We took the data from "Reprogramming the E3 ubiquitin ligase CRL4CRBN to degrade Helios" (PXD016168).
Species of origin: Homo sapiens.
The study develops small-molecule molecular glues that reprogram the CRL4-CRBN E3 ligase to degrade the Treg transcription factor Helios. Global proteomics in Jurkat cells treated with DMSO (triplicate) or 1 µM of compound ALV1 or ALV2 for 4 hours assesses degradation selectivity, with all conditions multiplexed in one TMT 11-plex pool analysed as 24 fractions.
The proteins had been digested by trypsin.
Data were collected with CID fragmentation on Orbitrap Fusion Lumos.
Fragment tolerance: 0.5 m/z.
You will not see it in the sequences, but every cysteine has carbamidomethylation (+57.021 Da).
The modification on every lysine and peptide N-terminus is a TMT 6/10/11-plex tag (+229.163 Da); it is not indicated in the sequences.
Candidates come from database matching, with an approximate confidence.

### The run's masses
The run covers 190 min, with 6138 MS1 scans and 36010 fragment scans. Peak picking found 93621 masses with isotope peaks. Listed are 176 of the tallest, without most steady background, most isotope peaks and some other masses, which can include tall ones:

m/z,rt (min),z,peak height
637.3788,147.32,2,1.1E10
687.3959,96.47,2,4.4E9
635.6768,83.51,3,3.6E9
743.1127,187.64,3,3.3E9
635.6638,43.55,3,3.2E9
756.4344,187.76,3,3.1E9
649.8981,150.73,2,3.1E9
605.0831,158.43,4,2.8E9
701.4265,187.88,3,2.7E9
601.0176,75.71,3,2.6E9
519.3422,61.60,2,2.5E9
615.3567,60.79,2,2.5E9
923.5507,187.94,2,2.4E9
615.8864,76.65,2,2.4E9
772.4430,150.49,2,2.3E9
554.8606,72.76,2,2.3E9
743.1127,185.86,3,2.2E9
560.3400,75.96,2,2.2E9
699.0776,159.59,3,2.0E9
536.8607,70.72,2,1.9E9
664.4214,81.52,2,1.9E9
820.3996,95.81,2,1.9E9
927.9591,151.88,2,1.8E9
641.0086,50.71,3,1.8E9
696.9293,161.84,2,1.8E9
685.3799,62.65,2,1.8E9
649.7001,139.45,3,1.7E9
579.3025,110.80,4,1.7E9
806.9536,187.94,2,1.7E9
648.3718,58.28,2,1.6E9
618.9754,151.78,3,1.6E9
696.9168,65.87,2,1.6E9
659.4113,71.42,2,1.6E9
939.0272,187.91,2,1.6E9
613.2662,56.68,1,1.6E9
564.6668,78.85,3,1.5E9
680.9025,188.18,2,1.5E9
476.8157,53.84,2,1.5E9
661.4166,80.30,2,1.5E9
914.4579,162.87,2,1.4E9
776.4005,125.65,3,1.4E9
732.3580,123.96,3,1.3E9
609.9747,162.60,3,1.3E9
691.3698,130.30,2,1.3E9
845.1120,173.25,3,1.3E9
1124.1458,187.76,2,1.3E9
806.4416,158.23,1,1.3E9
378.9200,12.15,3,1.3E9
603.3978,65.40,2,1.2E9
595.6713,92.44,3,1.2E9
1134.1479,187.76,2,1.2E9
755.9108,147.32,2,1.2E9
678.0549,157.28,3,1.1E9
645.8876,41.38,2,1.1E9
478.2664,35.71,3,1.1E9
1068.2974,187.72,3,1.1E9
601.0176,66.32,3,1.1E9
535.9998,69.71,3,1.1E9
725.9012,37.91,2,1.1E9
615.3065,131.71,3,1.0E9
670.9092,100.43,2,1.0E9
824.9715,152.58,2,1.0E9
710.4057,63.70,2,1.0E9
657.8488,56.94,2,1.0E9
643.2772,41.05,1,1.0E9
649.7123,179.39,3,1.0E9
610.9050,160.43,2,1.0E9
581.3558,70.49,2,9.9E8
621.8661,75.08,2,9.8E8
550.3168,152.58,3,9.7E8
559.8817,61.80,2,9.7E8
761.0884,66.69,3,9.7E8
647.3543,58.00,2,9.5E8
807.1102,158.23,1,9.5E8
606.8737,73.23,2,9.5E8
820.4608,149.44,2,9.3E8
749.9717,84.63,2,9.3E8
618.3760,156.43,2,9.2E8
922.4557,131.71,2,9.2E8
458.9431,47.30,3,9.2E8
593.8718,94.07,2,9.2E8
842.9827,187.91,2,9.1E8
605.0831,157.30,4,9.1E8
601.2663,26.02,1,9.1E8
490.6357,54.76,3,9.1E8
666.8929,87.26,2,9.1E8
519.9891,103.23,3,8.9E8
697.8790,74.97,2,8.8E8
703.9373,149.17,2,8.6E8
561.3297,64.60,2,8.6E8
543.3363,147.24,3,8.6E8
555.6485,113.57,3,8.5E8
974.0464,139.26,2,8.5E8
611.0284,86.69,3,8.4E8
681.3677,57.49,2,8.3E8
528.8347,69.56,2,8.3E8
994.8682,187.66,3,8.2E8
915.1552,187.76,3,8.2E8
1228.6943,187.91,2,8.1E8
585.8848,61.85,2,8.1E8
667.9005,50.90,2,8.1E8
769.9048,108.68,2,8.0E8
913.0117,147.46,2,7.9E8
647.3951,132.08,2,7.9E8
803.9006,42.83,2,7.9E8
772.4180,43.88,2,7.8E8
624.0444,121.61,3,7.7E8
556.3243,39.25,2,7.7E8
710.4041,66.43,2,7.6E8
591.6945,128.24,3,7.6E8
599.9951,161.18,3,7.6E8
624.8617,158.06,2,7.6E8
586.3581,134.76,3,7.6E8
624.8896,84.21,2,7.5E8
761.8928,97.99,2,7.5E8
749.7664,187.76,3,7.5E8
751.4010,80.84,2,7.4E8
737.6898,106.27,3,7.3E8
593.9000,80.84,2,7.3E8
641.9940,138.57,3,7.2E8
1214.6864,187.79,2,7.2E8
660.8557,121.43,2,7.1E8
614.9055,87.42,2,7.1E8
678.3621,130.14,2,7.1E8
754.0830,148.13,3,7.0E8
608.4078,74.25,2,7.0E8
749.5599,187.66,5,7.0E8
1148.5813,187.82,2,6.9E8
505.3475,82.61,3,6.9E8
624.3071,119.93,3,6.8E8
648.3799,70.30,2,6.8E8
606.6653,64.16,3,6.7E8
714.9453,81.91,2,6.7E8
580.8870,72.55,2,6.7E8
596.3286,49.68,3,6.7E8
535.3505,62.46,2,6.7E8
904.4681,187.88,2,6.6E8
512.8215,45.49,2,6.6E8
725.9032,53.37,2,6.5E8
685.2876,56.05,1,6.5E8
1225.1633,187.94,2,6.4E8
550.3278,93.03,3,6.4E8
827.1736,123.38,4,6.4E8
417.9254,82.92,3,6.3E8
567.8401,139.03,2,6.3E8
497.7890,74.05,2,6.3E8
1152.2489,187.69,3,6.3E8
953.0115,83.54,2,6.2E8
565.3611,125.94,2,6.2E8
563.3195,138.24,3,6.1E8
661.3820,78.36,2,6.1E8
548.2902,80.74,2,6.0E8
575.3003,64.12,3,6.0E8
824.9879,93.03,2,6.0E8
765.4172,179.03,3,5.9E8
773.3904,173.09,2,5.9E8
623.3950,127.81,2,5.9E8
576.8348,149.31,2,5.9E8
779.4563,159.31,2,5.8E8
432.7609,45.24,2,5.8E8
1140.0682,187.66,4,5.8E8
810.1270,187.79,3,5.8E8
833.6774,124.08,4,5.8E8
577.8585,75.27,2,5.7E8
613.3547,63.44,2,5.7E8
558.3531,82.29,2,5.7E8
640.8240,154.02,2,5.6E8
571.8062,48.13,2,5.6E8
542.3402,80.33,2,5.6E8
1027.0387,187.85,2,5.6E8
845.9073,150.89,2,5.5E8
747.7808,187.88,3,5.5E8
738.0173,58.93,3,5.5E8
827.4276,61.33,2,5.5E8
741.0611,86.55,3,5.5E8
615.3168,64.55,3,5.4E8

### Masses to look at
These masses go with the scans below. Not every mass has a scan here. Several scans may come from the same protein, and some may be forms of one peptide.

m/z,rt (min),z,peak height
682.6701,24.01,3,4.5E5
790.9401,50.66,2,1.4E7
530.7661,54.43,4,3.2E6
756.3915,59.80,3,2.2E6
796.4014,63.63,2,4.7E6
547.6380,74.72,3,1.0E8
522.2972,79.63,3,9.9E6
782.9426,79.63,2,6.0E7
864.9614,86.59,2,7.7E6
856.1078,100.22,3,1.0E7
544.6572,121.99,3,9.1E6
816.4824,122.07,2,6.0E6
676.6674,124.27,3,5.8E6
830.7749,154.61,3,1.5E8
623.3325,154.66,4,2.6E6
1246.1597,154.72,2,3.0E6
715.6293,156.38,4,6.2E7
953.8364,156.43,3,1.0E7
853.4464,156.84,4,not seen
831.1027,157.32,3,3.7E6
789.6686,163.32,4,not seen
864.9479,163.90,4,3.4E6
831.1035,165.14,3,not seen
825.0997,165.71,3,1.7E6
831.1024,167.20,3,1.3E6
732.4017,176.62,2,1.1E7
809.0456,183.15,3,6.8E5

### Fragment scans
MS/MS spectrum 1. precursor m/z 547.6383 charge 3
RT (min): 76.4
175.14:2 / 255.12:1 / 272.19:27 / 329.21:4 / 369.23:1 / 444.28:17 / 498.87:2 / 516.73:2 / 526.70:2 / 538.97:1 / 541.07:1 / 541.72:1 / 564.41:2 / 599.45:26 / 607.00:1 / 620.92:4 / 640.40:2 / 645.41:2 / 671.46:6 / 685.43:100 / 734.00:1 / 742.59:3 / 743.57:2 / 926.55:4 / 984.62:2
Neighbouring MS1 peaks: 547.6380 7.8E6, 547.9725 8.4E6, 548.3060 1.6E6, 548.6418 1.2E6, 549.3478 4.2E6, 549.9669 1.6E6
Top candidate: M[Oxidation]HDGTTPLILAAR, probability 90%
Protein: Neurogenic locus notch homolog protein 1 (NOTCH1, P46531)
Peak annotations: 272.19: y5++, 329.21: y6++, 444.28: b6++

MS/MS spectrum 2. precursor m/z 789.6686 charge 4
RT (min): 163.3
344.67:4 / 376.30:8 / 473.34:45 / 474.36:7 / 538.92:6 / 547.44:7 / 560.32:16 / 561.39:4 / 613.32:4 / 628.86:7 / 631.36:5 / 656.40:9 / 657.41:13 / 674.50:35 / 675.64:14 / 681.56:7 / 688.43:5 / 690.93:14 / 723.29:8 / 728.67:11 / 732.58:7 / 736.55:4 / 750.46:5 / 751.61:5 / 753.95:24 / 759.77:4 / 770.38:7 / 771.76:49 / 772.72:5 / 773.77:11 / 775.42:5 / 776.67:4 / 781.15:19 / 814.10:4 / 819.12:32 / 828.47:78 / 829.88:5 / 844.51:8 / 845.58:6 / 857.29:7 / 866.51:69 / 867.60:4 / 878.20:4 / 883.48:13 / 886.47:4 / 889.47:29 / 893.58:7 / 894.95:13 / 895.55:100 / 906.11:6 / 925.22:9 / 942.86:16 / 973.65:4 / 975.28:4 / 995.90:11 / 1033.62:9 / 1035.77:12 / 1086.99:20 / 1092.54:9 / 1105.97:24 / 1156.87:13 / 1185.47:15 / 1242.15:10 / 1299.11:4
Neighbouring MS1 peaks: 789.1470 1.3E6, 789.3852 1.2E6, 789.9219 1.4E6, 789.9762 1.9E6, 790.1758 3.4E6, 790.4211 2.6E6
Top candidate: RPESSAHVQELYQEWLEGINSPK, probability 99%
Protein: Nuclear prelamin A recognition factor (NARF, Q9UHQ1)
Peak annotations: 376.30: y1, 473.34: y2, 474.36: y2 13C, 547.44: b8++, 560.32: y3, 561.39: y3 13C, 656.40: y4-H2O, 657.41: y4-NH3, 674.50: y4, 675.64: y4 13C, 681.56: b4-H2O, 690.93: b15+++, 728.67: b16+++, 732.58: b11++, 771.76: b17+++, 828.47: b19+++, 844.51: y6, 866.51: b20+++, 878.20: b13++, 895.55: b21+++, 942.86: b14++, 973.65: y7, 1035.77: b15++, 1092.54: b16++, 1156.87: b17++, 1185.47: b18++ or y18++

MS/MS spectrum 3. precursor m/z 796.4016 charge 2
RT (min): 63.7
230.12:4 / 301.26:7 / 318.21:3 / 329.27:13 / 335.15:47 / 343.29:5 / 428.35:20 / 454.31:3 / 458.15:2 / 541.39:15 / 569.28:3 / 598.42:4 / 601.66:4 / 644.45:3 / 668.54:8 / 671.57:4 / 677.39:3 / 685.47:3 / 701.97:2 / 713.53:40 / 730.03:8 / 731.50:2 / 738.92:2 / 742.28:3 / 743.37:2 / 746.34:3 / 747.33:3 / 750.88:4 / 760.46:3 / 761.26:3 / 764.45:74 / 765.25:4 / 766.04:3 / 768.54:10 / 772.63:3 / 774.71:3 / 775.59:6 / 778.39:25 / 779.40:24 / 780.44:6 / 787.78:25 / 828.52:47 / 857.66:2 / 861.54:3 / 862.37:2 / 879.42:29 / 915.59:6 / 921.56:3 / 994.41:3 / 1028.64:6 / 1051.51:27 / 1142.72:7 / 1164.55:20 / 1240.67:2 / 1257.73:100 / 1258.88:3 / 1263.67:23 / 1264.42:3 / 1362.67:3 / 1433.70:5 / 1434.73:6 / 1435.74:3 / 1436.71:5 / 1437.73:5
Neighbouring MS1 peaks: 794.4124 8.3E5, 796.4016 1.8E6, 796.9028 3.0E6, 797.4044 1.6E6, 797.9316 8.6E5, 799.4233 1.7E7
Top candidate: VVLGDDSLNDCR, probability 99%
Protein: E3 ubiquitin-protein ligase UHRF1 (UHRF1, Q96T88)
Peak annotations: 301.26: a1, 318.21: y2-NH3, 329.27: b1, 335.15: y2, 428.35: b2, 541.39: b3, 598.42: b4, 677.39: y5, 685.47: a5, 713.53: b5, 746.34: y6-H2O, 747.33: y6-NH3, 764.45: y6, 765.25: y6 13C, 787.78: precursor-H2O++, 828.52: b6, 879.42: y7, 915.59: b7, 994.41: y8, 1028.64: b8, 1051.51: y9, 1142.72: b9, 1164.55: y10, 1240.67: b10-NH3, 1257.73: b10, 1258.88: b10 13C, 1263.67: y11

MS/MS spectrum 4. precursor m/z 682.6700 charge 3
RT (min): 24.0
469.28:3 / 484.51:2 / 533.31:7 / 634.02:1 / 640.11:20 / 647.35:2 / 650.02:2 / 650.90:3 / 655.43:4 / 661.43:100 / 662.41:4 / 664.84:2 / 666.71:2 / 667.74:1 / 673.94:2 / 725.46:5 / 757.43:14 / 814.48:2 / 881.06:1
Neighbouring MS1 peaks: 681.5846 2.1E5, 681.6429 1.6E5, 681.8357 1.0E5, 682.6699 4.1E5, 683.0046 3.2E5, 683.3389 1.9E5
Top candidate: IERPGEGSPM[Oxidation]VDNPM[Oxidation]R, probability 90%
Protein: E3 ubiquitin-protein ligase UHRF1 (UHRF1, Q96T88)
Peak annotations: 533.31: y4, 661.43: y12++, 725.46: b4, 757.43: b12++, 814.48: b13++

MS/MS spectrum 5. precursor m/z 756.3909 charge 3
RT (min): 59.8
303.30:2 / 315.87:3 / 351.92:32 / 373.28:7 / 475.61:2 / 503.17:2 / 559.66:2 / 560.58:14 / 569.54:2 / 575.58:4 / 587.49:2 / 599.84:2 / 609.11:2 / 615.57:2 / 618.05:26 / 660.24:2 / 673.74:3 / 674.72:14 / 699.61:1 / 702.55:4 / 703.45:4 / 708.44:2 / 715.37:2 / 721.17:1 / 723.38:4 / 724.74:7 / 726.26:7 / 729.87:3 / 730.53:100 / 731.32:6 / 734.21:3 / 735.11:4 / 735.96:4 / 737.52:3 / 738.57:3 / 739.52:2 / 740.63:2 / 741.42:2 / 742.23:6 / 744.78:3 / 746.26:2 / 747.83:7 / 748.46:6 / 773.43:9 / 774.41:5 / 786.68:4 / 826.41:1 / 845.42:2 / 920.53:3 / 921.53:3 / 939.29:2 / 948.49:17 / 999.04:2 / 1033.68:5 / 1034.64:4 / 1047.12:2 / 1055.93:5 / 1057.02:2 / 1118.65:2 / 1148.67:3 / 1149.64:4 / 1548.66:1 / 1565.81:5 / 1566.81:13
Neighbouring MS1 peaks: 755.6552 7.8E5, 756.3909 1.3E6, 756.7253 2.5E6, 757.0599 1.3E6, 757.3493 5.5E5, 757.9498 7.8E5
Top candidate: KN[Deamidated]SSQDDLFPTSDTPR, probability 98%
Protein: RNA polymerase II-associated protein 3 (RPAP3, Q9H6T3)
Peak annotations: 351.92: b2++, 373.28: y3, 560.58: b6++, 587.49: b1, 618.05: b7++, 674.72: b8++, 702.55: b2, 773.43: y7, 920.53: y8, 1033.68: y9, 1148.67: y10, 1565.81: y14

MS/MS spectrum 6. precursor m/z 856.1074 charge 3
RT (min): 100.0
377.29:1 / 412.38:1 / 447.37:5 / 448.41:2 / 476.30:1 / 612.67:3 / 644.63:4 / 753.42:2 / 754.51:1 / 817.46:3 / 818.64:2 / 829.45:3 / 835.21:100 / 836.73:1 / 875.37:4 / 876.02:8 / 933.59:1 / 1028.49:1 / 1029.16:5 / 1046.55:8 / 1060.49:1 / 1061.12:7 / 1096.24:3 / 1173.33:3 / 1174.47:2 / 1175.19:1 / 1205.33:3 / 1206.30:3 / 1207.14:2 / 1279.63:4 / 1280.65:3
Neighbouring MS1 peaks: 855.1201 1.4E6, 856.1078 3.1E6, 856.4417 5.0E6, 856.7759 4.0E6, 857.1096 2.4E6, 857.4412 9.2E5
Top candidate: M[Oxidation]VPEDIKPCCNWDAK, probability 90%
Protein: Helicase MOV-10 (MOV10, Q9HCE1)
Peak annotations: 377.29: b1, 447.37: y2, 476.30: b2, 644.63: b7++, 817.46: b5, 875.37: y10++, 1279.63: y8, 1280.65: y8 13C

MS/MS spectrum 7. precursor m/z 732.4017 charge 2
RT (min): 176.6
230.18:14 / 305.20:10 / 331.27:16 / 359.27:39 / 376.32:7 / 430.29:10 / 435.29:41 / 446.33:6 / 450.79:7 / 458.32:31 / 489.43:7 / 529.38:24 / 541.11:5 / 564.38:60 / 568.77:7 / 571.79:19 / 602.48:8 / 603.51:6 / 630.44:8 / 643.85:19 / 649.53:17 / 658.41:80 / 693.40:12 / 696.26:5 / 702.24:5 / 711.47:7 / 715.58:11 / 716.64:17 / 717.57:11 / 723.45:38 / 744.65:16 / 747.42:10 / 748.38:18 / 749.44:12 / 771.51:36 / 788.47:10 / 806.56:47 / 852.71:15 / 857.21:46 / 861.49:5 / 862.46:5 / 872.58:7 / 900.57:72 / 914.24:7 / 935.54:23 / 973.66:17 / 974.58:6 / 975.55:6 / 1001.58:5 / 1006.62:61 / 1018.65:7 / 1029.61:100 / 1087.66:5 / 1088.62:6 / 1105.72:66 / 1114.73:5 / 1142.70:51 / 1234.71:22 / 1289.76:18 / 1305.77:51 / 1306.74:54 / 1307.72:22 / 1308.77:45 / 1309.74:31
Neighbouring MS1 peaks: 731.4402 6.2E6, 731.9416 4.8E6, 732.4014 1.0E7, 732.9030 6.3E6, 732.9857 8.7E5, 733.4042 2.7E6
Top candidate: EVAELEEIFR, probability 99%
Protein: T-cell surface glycoprotein CD1b (CD1B, P29016)
Peak annotations: 305.20: y2-NH3, 331.27: a1, 359.27: b1, 430.29: a2, 435.29: y3, 458.32: b2, 529.38: b3, 564.38: y4, 630.44: a4, 658.41: b4, 693.40: y5, 723.45: precursor-H2O++, 771.51: b5, 788.47: y6-H2O, 806.56: y6, 872.58: a6, 900.57: b6, 935.54: y7, 1001.58: a7, 1006.62: y8, 1029.61: b7, 1087.66: y9-H2O, 1088.62: y9-NH3, 1105.72: y9, 1114.73: a8, 1142.70: b8, 1289.76: b9

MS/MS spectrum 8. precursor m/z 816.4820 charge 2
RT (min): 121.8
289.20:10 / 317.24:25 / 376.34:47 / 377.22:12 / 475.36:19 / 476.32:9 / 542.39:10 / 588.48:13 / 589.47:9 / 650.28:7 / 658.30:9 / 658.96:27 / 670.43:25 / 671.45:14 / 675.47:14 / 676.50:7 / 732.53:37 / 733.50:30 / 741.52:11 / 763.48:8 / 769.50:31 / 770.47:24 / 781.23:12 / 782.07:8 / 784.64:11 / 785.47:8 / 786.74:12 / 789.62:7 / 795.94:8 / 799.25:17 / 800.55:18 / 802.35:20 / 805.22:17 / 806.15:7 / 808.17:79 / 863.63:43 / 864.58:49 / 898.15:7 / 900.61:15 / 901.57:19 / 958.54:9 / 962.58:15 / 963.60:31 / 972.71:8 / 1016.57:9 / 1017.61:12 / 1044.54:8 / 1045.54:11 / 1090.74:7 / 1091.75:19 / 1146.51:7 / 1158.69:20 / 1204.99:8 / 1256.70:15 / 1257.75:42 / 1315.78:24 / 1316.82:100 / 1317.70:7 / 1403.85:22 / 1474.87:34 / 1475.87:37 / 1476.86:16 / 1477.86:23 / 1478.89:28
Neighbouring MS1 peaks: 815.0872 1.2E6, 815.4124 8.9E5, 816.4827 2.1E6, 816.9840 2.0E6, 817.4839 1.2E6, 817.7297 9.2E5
Top candidate: SPQQVMGSLVK, probability 99%
Protein: Nuclear prelamin A recognition factor (NARF, Q9UHQ1) (or a close relative)
Peak annotations: 289.20: a1, 317.24: b1, 376.34: y1, 377.22: y1 13C, 475.36: y2, 542.39: b3, 588.48: y3, 670.43: b4, 671.45: b4 13C, 675.47: y4, 676.50: y4 13C, 732.53: y5, 741.52: a5, 769.50: b5, 863.63: y6, 900.61: b6, 962.58: y7, 1016.57: a8, 1044.54: b8, 1090.74: y8, 1256.70: b10, 1315.78: y10

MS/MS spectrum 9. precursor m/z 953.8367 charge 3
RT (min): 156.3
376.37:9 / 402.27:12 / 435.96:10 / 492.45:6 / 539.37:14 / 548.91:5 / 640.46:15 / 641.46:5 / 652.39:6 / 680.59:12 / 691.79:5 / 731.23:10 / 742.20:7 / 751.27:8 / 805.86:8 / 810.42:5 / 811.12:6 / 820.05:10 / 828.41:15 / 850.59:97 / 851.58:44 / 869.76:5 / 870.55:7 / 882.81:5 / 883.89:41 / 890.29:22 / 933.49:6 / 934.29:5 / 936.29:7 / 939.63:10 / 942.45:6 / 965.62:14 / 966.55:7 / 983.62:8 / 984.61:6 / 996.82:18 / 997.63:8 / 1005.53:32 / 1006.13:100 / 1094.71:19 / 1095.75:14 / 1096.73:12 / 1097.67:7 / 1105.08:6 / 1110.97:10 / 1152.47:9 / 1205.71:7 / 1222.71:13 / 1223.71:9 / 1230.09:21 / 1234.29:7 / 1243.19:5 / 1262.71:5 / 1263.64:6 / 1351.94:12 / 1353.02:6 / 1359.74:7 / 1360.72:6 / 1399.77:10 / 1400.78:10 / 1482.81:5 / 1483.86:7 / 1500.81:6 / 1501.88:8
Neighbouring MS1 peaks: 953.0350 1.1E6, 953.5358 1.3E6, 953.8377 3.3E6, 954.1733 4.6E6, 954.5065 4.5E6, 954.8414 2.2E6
Top candidate: GDHLFALLSSETHQEDPITYK, probability 99%
Protein: Helicase MOV-10 (MOV10, Q9HCE1)
Peak annotations: 376.37: y1, 402.27: b2, 435.96: b6++, 492.45: b7++, 539.37: y2 or b3, 548.91: b8++, 640.46: y3, 641.46: y3 13C, 652.39: b4, 680.59: y9++, 731.23: y10++, 751.27: b12++, 850.59: y5, 851.58: y5 13C, 870.55: b6, 883.89: b14++, 965.62: y6, 966.55: y6 13C, 983.62: b7, 984.61: b7 13C, 996.82: b16-H2O++, 1005.53: b16++, 1094.71: y7, 1095.75: y7 13C, 1110.97: b18++, 1205.71: y8-NH3, 1222.71: y8, 1223.71: y8 13C, 1230.09: y19++, 1359.74: y9, 1360.72: y9 13C, 1399.77: b11, 1400.78: b11 13C, 1482.81: b12-H2O, 1500.81: b12

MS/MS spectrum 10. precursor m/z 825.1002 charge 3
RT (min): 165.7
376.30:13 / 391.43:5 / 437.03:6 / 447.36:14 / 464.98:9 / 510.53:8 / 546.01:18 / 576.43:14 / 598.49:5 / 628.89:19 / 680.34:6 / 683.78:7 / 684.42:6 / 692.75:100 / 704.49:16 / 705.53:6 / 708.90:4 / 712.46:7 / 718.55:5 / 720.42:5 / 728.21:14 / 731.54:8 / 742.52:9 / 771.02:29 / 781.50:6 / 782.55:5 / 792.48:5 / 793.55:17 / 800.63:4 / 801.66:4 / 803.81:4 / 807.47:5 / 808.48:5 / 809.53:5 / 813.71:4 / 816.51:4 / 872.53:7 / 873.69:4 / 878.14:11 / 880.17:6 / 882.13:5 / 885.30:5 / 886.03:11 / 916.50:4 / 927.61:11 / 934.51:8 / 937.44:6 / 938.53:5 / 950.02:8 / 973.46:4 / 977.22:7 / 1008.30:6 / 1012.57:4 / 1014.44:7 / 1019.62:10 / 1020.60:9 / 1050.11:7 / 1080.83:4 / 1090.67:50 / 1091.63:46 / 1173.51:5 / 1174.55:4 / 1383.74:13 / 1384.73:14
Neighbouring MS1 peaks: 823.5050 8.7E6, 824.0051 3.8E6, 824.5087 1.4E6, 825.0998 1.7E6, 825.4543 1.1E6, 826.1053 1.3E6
Top candidate: ALALNCFAPIN[Ammonia-loss]DQEGAEAK, probability 45%; alternatively ALALNCFAPINDQ[Ammonia-loss]EGAEAK, probability 20%; alternatively something unlisted, probability 35%
The site of the modification is ambiguous.
Protein: E3 ubiquitin-protein ligase UHRF1 (UHRF1, Q96T88), if the peptide is right
Peak annotations under the best match: 376.30: y1, 447.36: y2, 546.01: b8++, 576.43: y3, 598.49: b4, 692.75: y11++, 704.49: y5, 705.53: y5 13C, 712.46: b5, 728.21: y12++, 792.48: y13-H2O++, 801.66: y13++, 816.51: y6-NH3, 872.53: b6, 873.69: b6 13C, 1019.62: b7, 1090.67: b8, 1383.74: y11

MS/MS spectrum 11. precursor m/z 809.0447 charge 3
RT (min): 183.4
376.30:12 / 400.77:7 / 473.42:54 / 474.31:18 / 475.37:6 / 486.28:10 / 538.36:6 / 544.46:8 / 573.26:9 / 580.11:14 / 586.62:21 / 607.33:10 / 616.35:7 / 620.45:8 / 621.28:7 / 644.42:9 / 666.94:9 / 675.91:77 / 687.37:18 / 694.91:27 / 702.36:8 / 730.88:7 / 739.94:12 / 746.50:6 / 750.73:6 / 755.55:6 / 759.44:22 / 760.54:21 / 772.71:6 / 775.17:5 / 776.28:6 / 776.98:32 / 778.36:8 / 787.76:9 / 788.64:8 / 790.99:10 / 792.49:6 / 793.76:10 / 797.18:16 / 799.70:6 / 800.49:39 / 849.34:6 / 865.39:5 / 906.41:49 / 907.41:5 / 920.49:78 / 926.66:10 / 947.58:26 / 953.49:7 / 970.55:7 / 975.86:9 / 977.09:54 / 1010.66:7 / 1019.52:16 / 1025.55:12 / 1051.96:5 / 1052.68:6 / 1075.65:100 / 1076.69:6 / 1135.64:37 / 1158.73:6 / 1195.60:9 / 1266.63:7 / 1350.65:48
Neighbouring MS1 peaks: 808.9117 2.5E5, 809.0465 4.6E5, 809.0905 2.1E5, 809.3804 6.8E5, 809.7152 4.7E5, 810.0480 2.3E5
Top candidate: CPEALFQPSFLGM[Oxidation]ESCGIH, probability 99%
Protein: Actin, cytoplasmic 2 (ACTG1, P63261) (or a close relative)
Peak annotations: 486.28: y4, 573.26: y5, 616.35: b3, 666.94: y12-H2O++, 675.91: y12++, 687.37: b4, 694.91: b10-H2O++, 702.36: y6, 730.88: y13-H2O++, 739.94: y13++, 800.49: b5, 849.34: y7, 906.41: y8, 907.41: y8 13C, 947.58: b6, 1019.52: y9, 1075.65: b7, 1076.69: b7 13C, 1135.64: b18++, 1350.65: y12

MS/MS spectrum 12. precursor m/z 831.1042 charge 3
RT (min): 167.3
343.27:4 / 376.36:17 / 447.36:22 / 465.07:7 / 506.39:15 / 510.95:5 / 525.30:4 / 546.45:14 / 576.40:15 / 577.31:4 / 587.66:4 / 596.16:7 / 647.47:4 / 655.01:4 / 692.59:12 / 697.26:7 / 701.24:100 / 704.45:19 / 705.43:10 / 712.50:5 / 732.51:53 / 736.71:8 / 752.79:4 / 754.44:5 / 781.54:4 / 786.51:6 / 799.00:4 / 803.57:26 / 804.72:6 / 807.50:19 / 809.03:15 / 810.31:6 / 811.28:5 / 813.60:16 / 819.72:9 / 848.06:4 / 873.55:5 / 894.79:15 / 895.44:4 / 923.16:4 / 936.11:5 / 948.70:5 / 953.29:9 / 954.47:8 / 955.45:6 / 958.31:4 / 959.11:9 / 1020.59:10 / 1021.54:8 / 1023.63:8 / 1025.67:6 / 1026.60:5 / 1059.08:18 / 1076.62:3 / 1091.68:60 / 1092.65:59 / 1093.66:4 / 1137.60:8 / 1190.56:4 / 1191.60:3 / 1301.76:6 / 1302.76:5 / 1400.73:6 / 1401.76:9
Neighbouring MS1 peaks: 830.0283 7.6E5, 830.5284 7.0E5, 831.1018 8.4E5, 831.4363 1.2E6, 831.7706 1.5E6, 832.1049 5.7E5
Top candidate: ALALN[Deamidated]CFAPINDQEGAEAK, probability 90%
Protein: E3 ubiquitin-protein ligase UHRF1 (UHRF1, Q96T88)
Peak annotations: 376.36: y1, 447.36: y2, 546.45: b8++, 576.40: y3, 577.31: y3 13C, 647.47: y4, 701.24: y11++, 704.45: y5, 705.43: y5 13C, 873.55: b6, 894.79: b14++, 923.16: b15++, 1020.59: b7, 1076.62: y8, 1091.68: b8, 1190.56: y9, 1191.60: y9 13C, 1301.76: b10, 1302.76: b10 13C, 1400.73: y11

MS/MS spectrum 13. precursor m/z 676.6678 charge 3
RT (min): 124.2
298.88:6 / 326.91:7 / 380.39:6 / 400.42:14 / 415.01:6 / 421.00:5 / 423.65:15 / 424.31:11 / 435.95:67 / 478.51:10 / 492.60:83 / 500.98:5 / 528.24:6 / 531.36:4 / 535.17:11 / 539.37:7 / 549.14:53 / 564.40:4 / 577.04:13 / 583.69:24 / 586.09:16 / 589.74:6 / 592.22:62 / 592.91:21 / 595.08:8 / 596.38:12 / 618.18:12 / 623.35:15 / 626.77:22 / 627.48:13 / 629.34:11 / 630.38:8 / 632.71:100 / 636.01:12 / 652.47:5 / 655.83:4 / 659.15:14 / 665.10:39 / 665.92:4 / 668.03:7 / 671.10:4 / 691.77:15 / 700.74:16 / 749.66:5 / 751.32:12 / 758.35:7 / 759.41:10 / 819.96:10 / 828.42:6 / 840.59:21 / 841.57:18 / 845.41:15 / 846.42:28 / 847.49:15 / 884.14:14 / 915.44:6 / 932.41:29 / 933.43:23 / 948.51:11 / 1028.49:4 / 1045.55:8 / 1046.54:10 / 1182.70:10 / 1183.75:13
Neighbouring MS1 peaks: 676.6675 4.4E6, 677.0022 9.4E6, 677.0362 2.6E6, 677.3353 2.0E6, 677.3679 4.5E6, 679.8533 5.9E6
Compared with scan 9, the neutral mass is about 831.51 Da lighter. The peaks in common include scan 9's b4, b6++, b7++, b8++ and b12++. Moved by the same mass: that scan's y9 to 528.24 (y4 here).
Top candidate: GDHLFALLSSETHQED, probability 99%
Protein: Helicase MOV-10 (MOV10, Q9HCE1)
Peak annotations: 326.91: b4++, 400.42: b5++, 435.95: b6++, 492.60: b7++, 528.24: y4, 539.37: b3, 549.14: b8++, 592.22: b9++, 629.34: y5, 632.71: b15+++, 636.01: b10++, 652.47: b4, 700.74: b11++, 751.32: b12++, 758.35: y6, 828.42: y7-NH3, 845.41: y7, 915.44: y8-NH3, 932.41: y8, 1028.49: y9-NH3, 1045.55: y9, 1183.75: b9

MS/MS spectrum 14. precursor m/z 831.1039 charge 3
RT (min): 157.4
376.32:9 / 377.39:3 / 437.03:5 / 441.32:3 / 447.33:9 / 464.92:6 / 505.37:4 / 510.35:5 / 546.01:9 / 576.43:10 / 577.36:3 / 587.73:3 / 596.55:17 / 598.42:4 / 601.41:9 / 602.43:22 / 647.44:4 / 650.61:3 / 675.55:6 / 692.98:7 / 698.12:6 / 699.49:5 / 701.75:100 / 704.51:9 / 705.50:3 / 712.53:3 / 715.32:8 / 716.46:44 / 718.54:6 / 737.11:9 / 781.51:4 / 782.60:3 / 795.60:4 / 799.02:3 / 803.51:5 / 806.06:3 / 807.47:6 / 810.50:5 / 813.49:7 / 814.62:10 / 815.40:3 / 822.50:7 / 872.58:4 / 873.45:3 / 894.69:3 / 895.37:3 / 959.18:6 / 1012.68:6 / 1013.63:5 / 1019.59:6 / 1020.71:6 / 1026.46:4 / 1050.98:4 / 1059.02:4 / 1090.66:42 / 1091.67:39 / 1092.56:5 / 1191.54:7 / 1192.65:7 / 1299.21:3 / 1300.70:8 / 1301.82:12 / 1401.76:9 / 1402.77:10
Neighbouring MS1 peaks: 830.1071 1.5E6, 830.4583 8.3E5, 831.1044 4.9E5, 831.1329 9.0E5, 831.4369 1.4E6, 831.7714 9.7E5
The same precursor as scan 12, but 10 min earlier. A modification may sit on another residue here, which would move the fragments between the two sites. Shared peaks include scan 12's b8++, b14++, y1, y2, y3, y4 and y5.
Top candidate: ALALNCFAPIN[Deamidated]DQEGAEAK, probability 70%; alternatively ALALNCFAPINDQ[Deamidated]EGAEAK, probability 25%
The site of the modification is ambiguous.
Protein: E3 ubiquitin-protein ligase UHRF1 (UHRF1, Q96T88)
Peak annotations under the best match: 376.32: y1, 377.39: y1 13C, 447.33: y2, 546.01: b8++, 576.43: y3, 577.36: y3 13C, 596.55: y9++, 598.42: b4, 647.44: y4, 701.75: y11++, 704.51: y5, 705.50: y5 13C, 712.53: b5, 737.11: y12++, 810.50: y13++, 872.58: b6, 894.69: b14++, 1019.59: b7, 1090.66: b8, 1191.54: y9, 1300.70: b10, 1401.76: y11, 1402.77: y11 13C

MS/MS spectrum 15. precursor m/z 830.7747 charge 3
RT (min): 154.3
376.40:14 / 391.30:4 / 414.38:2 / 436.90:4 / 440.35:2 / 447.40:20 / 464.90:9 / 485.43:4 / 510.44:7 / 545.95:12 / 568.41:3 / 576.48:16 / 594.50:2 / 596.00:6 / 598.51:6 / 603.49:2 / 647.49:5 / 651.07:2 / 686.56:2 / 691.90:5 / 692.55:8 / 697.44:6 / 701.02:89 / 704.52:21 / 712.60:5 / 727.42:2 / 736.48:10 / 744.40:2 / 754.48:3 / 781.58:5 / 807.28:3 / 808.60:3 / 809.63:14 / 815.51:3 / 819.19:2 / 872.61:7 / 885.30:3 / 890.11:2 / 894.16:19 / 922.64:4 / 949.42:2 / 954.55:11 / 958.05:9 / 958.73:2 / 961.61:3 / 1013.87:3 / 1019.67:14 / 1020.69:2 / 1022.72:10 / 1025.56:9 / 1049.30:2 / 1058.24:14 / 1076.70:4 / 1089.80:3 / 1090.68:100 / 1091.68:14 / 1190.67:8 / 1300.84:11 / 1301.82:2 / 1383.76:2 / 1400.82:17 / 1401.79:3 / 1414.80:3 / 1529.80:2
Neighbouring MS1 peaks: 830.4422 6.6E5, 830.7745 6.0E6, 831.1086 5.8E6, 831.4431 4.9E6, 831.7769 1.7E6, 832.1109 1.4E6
Against scan 12, the neutral mass is about 0.99 Da lighter. Recurring here: scan 12's y2, y3, y4, y5, y8, y9, y11 and y11++.
Top candidate: ALALNCFAPINDQEGAEAK, probability 99%
Protein: E3 ubiquitin-protein ligase UHRF1 (UHRF1, Q96T88)
Peak annotations: 376.40: y1, 414.38: b2, 447.40: y2, 485.43: b3, 545.95: b8++, 576.48: y3, 594.50: b9++, 596.00: y9++, 598.51: b4, 647.49: y4, 691.90: y11-H2O++, 701.02: y11++, 704.52: y5, 712.60: b5, 736.48: y12++, 815.51: y6-H2O, 872.61: b6, 894.16: b14++, 922.64: b15++, 958.05: b16++, 961.61: y7, 1019.67: b7, 1020.69: b7 13C, 1022.72: b17++, 1049.30: b18-H2O++, 1058.24: b18++, 1076.70: y8, 1090.68: b8, 1091.68: b8 13C, 1190.67: y9, 1300.84: b10, 1301.82: b10 13C, 1400.82: y11, 1401.79: y11 13C, 1414.80: b11, 1529.80: b12

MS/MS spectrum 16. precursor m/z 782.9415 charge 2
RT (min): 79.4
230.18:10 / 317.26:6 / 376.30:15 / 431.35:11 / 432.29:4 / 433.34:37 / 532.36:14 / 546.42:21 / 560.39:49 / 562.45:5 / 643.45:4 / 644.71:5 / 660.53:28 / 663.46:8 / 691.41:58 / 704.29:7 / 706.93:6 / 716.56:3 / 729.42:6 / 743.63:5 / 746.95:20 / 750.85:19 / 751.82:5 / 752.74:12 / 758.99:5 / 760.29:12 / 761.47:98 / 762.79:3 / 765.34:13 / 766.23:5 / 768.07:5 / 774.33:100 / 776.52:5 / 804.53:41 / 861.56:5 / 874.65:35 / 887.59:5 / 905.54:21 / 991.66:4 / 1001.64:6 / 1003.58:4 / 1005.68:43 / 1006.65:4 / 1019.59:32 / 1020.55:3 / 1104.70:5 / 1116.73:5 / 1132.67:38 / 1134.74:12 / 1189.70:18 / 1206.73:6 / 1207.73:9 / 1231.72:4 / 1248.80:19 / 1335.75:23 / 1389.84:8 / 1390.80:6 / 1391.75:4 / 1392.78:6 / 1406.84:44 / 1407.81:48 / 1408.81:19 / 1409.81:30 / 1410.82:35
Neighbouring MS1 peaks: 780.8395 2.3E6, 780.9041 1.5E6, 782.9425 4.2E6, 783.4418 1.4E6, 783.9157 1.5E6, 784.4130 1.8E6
Top candidate: SNEMITNLGK, probability 99%
Protein: tRNA (guanine(27)-N(2))-dimethyltransferase (TRMT1L, Q7Z2T5)
Peak annotations: 317.26: b1, 376.30: y1, 431.35: b2, 432.29: b2 13C, 433.34: y2, 532.36: a3, 546.42: y3, 560.39: b3, 643.45: y4-NH3, 660.53: y4, 663.46: a4, 691.41: b4, 743.63: y5-H2O, 761.47: y5, 774.33: precursor-H2O++, 776.52: a5, 804.53: b5, 874.65: y6, 887.59: b6-H2O, 905.54: b6, 991.66: a7, 1001.64: b7-H2O, 1005.68: y7, 1006.65: y7 13C, 1019.59: b7, 1020.55: b7 13C, 1104.70: a8, 1116.73: y8-H2O, 1132.67: b8, 1134.74: y8, 1189.70: b9, 1231.72: y9-NH3, 1248.80: y9

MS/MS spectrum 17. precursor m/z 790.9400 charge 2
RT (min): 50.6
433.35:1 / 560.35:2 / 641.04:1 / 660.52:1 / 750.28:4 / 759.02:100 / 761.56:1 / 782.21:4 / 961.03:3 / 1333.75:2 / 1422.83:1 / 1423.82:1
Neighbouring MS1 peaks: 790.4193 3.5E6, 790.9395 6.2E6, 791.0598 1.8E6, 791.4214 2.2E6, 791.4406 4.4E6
Relative to scan 16, this peptide measures about 16.00 Da heavier. The peaks in common include that scan's b3, y2 and y4.
Top candidate: SNEM[Oxidation]ITNLGK, probability 90%
Protein: tRNA (guanine(27)-N(2))-dimethyltransferase (TRMT1L, Q7Z2T5)
Peak annotations: 433.35: y2, 560.35: b3, 660.52: y4, 782.21: precursor-H2O++

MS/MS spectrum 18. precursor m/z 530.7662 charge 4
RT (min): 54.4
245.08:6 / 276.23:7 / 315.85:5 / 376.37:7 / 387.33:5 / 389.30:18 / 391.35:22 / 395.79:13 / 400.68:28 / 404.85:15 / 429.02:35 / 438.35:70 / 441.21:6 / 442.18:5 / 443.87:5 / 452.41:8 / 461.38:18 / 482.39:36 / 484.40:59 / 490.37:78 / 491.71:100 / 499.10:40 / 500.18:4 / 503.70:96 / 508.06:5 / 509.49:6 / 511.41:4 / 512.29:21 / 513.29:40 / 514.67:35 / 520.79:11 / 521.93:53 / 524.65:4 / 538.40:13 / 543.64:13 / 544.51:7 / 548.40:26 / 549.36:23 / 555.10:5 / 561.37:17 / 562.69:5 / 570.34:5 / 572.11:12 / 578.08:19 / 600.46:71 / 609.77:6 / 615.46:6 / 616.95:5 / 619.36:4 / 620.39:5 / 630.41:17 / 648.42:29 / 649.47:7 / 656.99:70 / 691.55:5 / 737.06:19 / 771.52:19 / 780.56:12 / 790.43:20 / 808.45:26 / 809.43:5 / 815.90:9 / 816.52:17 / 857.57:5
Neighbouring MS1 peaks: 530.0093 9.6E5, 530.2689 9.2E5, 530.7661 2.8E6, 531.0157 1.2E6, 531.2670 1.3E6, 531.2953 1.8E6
Top candidate: MGAHYHCIICSATITR, probability 99%
Protein: tRNA (guanine(27)-N(2))-dimethyltransferase (TRMT1L, Q7Z2T5)
Peak annotations: 276.23: y2, 389.30: y3, 400.68: b8+++, 404.85: y7++, 438.35: b9+++, 461.38: y8++ or a3, 490.37: y4, 491.71: b10+++, 499.10: y12+++, 520.79: b11+++, 561.37: y5, 578.08: b13+++, 600.46: b8++, 630.41: y6-H2O, 648.42: y6, 649.47: y6 13C, 656.99: b9++, 737.06: b10++, 771.52: b5-H2O or b11-H2O++, 780.56: b11++, 790.43: y7-H2O, 808.45: y7, 809.43: y7 13C, 815.90: b12++

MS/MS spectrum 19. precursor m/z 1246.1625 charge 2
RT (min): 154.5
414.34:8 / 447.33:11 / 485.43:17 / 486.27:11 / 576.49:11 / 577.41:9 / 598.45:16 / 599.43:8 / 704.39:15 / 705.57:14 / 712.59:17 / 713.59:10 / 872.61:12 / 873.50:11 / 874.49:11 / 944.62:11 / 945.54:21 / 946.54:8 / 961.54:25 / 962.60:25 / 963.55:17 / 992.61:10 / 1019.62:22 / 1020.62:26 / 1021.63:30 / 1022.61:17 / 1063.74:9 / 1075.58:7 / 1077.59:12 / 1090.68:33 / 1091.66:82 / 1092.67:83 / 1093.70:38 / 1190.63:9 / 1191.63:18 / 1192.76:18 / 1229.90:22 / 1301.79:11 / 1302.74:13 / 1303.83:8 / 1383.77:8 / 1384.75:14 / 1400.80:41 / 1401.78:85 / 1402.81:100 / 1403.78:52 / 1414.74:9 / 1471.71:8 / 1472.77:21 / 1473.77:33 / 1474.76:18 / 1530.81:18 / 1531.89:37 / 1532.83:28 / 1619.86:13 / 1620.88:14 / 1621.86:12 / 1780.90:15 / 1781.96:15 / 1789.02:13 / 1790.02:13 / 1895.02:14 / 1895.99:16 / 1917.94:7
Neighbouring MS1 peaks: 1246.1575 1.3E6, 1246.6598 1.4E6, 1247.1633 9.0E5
Top candidate: ALALNCFAPINDQEGAEAK via the M+1 peak, probability 95%
Protein: E3 ubiquitin-protein ligase UHRF1 (UHRF1, Q96T88)
Peak annotations: 414.34: b2, 447.33: y2, 485.43: b3, 576.49: y3, 598.45: b4, 599.43: b4 13C, 704.39: y5, 712.59: b5, 713.59: b5 13C, 872.61: b6, 944.62: y7-NH3, 961.54: y7, 1019.62: b7, 1090.68: b8, 1190.63: y9, 1383.77: y11-NH3, 1400.80: y11, 1414.74: b11, 1471.71: y12

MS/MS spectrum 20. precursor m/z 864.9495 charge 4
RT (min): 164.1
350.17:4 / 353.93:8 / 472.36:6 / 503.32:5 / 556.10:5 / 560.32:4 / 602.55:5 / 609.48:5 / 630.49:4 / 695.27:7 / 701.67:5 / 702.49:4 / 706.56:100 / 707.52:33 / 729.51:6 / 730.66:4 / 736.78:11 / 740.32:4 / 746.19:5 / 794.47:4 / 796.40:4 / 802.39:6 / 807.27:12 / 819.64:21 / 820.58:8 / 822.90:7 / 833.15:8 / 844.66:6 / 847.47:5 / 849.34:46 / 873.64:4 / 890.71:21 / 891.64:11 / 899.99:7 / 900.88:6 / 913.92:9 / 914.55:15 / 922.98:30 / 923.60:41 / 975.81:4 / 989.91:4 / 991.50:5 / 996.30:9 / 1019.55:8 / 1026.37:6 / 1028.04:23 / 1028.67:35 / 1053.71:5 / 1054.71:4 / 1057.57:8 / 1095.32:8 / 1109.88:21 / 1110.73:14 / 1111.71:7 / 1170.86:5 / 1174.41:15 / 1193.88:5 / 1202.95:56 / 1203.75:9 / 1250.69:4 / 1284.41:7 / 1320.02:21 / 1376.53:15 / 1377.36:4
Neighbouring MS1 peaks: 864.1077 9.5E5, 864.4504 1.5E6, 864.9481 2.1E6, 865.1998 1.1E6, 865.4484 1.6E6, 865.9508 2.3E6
Top candidate: none found

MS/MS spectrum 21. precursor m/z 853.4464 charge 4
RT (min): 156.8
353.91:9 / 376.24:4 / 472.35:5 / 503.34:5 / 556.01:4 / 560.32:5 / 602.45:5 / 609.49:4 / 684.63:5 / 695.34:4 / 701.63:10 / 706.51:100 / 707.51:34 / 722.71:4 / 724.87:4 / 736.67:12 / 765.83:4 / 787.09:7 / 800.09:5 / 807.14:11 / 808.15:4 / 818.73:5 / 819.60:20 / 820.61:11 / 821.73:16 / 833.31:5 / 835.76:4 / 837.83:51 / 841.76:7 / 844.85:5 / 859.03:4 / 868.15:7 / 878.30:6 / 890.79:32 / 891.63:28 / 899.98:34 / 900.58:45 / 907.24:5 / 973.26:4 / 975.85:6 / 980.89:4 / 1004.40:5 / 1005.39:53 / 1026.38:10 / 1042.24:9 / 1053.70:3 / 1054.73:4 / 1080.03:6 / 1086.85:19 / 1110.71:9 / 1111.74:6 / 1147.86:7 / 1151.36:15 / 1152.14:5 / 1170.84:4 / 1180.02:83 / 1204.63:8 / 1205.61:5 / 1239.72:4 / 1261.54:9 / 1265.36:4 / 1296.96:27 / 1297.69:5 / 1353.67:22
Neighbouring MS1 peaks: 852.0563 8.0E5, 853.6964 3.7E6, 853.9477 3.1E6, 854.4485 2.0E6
Top candidate: TTGIVM[Oxidation]DSGD[Dehydrated]GVTHTVPIYEGYALPHAILR, probability 35%; alternatively TTGIVM[Oxidation]D[Dehydrated]SGDGVTHTVPIYEGYALPHAILR, probability 30%; alternatively TTGIVM[Oxidation]DS[Dehydrated]GDGVTHTVPIYEGYALPHAILR, probability 15%; alternatively something unlisted, probability 20%
The site of the modification is ambiguous.
Protein: Actin, cytoplasmic 2 (ACTG1, P63261) (or a close relative), if the peptide is right
Peak annotations under the best match: 353.91: y6++, 472.35: y4, 556.01: y10++, 602.45: b4, 609.49: y5, 701.63: b5, 706.51: y6, 707.51: y6 13C, 736.67: y20+++, 800.09: b14++, 807.14: y14++, 819.60: y7, 820.61: y7 13C, 890.79: y8, 899.98: b16++, 907.24: y16++, 1005.39: b18++, 1026.38: y18++, 1042.24: b28+++, 1053.70: y9, 1086.85: b19++, 1110.71: y10, 1111.74: y10 13C, 1151.36: b20++, 1180.02: b21++, 1204.63: b10, 1205.61: b10 13C, 1239.72: y11, 1261.54: b11 or b22++, 1296.96: b23++

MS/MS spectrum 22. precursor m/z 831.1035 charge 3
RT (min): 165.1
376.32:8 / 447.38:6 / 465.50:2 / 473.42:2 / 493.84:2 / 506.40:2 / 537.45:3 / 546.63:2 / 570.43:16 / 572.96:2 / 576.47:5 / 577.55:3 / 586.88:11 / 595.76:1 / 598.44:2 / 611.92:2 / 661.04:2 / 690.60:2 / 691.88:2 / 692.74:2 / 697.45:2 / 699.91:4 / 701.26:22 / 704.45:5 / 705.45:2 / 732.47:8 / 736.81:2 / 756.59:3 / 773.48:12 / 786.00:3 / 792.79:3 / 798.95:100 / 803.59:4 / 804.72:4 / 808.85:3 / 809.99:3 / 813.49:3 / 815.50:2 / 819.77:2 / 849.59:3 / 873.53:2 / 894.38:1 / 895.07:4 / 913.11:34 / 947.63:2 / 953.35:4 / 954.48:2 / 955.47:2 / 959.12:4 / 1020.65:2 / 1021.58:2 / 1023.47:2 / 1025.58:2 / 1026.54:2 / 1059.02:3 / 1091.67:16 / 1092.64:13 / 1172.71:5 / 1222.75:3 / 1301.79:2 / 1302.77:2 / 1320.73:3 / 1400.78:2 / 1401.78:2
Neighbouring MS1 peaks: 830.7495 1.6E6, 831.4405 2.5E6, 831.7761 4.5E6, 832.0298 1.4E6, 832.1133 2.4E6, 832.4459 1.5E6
Same precursor as scan 12, but 2 min earlier. Shared peaks include that scan's b8, b10, y1, y2, y3, y5, y11 and y11++.
Top candidate: ALALN[Deamidated]CFAPINDQEGAEAK, probability 98%
Protein: E3 ubiquitin-protein ligase UHRF1 (UHRF1, Q96T88)
Peak annotations: 376.32: y1, 447.38: y2, 570.43: a4, 576.47: y3, 586.88: y9-H2O++, 598.44: b4, 701.26: y11++, 704.45: y5, 705.45: y5 13C, 873.53: b6, 947.63: y15++, 1020.65: b7, 1091.67: b8, 1092.64: b8 13C, 1301.79: b10, 1400.78: y11, 1401.78: y11 13C

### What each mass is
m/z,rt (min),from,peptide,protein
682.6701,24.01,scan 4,IERPGEGSPM[Oxidation]VDNPM[Oxidation]R,UHRF1
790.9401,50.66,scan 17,SNEM[Oxidation]ITNLGK,TRMT1L
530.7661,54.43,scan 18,MGAHYHCIICSATITR,TRMT1L
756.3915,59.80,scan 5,KN[Deamidated]SSQDDLFPTSDTPR,RPAP3
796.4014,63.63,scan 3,VVLGDDSLNDCR,UHRF1
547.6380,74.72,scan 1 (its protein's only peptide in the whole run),M[Oxidation]HDGTTPLILAAR,NOTCH1 (rests on one peptide)
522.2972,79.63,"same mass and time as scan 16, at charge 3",SNEMITNLGK,TRMT1L
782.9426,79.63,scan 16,SNEMITNLGK,TRMT1L
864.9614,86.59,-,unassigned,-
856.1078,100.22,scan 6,M[Oxidation]VPEDIKPCCNWDAK,MOV10
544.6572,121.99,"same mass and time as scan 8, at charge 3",SPQQVMGSLVK,NARF (or a close relative)
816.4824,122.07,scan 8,SPQQVMGSLVK,NARF (or a close relative)
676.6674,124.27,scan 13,GDHLFALLSSETHQED,MOV10
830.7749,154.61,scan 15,ALALNCFAPINDQEGAEAK,UHRF1
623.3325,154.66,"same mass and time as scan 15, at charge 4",ALALNCFAPINDQEGAEAK,UHRF1
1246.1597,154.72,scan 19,ALALNCFAPINDQEGAEAK via the M+1 peak,UHRF1
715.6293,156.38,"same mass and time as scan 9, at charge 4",GDHLFALLSSETHQEDPITYK,MOV10
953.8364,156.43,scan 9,GDHLFALLSSETHQEDPITYK,MOV10
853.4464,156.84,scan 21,TTGIVM[Oxidation]DSGD[Dehydrated]GVTHTVPIYEGYALPHAILR (only a guess),"ACTG1 (or a close relative), if the peptide is right"
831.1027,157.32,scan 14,ALALNCFAPIN[Deamidated]DQEGAEAK (site uncertain),UHRF1
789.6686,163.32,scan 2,RPESSAHVQELYQEWLEGINSPK,NARF
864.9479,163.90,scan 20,unassigned,-
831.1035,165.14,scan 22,ALALN[Deamidated]CFAPINDQEGAEAK,UHRF1
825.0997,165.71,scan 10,ALALNCFAPIN[Ammonia-loss]DQEGAEAK (only a guess),"UHRF1, if the peptide is right"
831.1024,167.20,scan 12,ALALN[Deamidated]CFAPINDQEGAEAK,UHRF1
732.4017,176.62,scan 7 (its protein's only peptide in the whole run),EVAELEEIFR,CD1B (rests on one peptide)
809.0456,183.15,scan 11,CPEALFQPSFLGM[Oxidation]ESCGIH,ACTG1 (or a close relative)

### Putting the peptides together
- Scans 2 and 8: 2 peptides of Nuclear prelamin A recognition factor (NARF, Q9UHQ1). These scans cover residues 196-206 and 411-433 of its 456 residues. 1 of the peptides could also come from a close relative.
- Scans 3, 4, 12, 14, 15, 19 and 22: 3 peptides of E3 ubiquitin-protein ligase UHRF1 (UHRF1, Q96T88). These scans cover residues 259-270, 280-295 and 507-525 of its 793 residues. Scan 10 may belong here too.
- Scans 6, 9 and 13: 3 peptides of Helicase MOV-10 (MOV10, Q9HCE1). These scans cover residues 394-414 and 587-601 of its 1003 residues.
- Scans 16, 17 and 18: 2 peptides of tRNA (guanine(27)-N(2))-dimethyltransferase (TRMT1L, Q7Z2T5). These scans cover residues 180-195 and 612-621 of its 733 residues.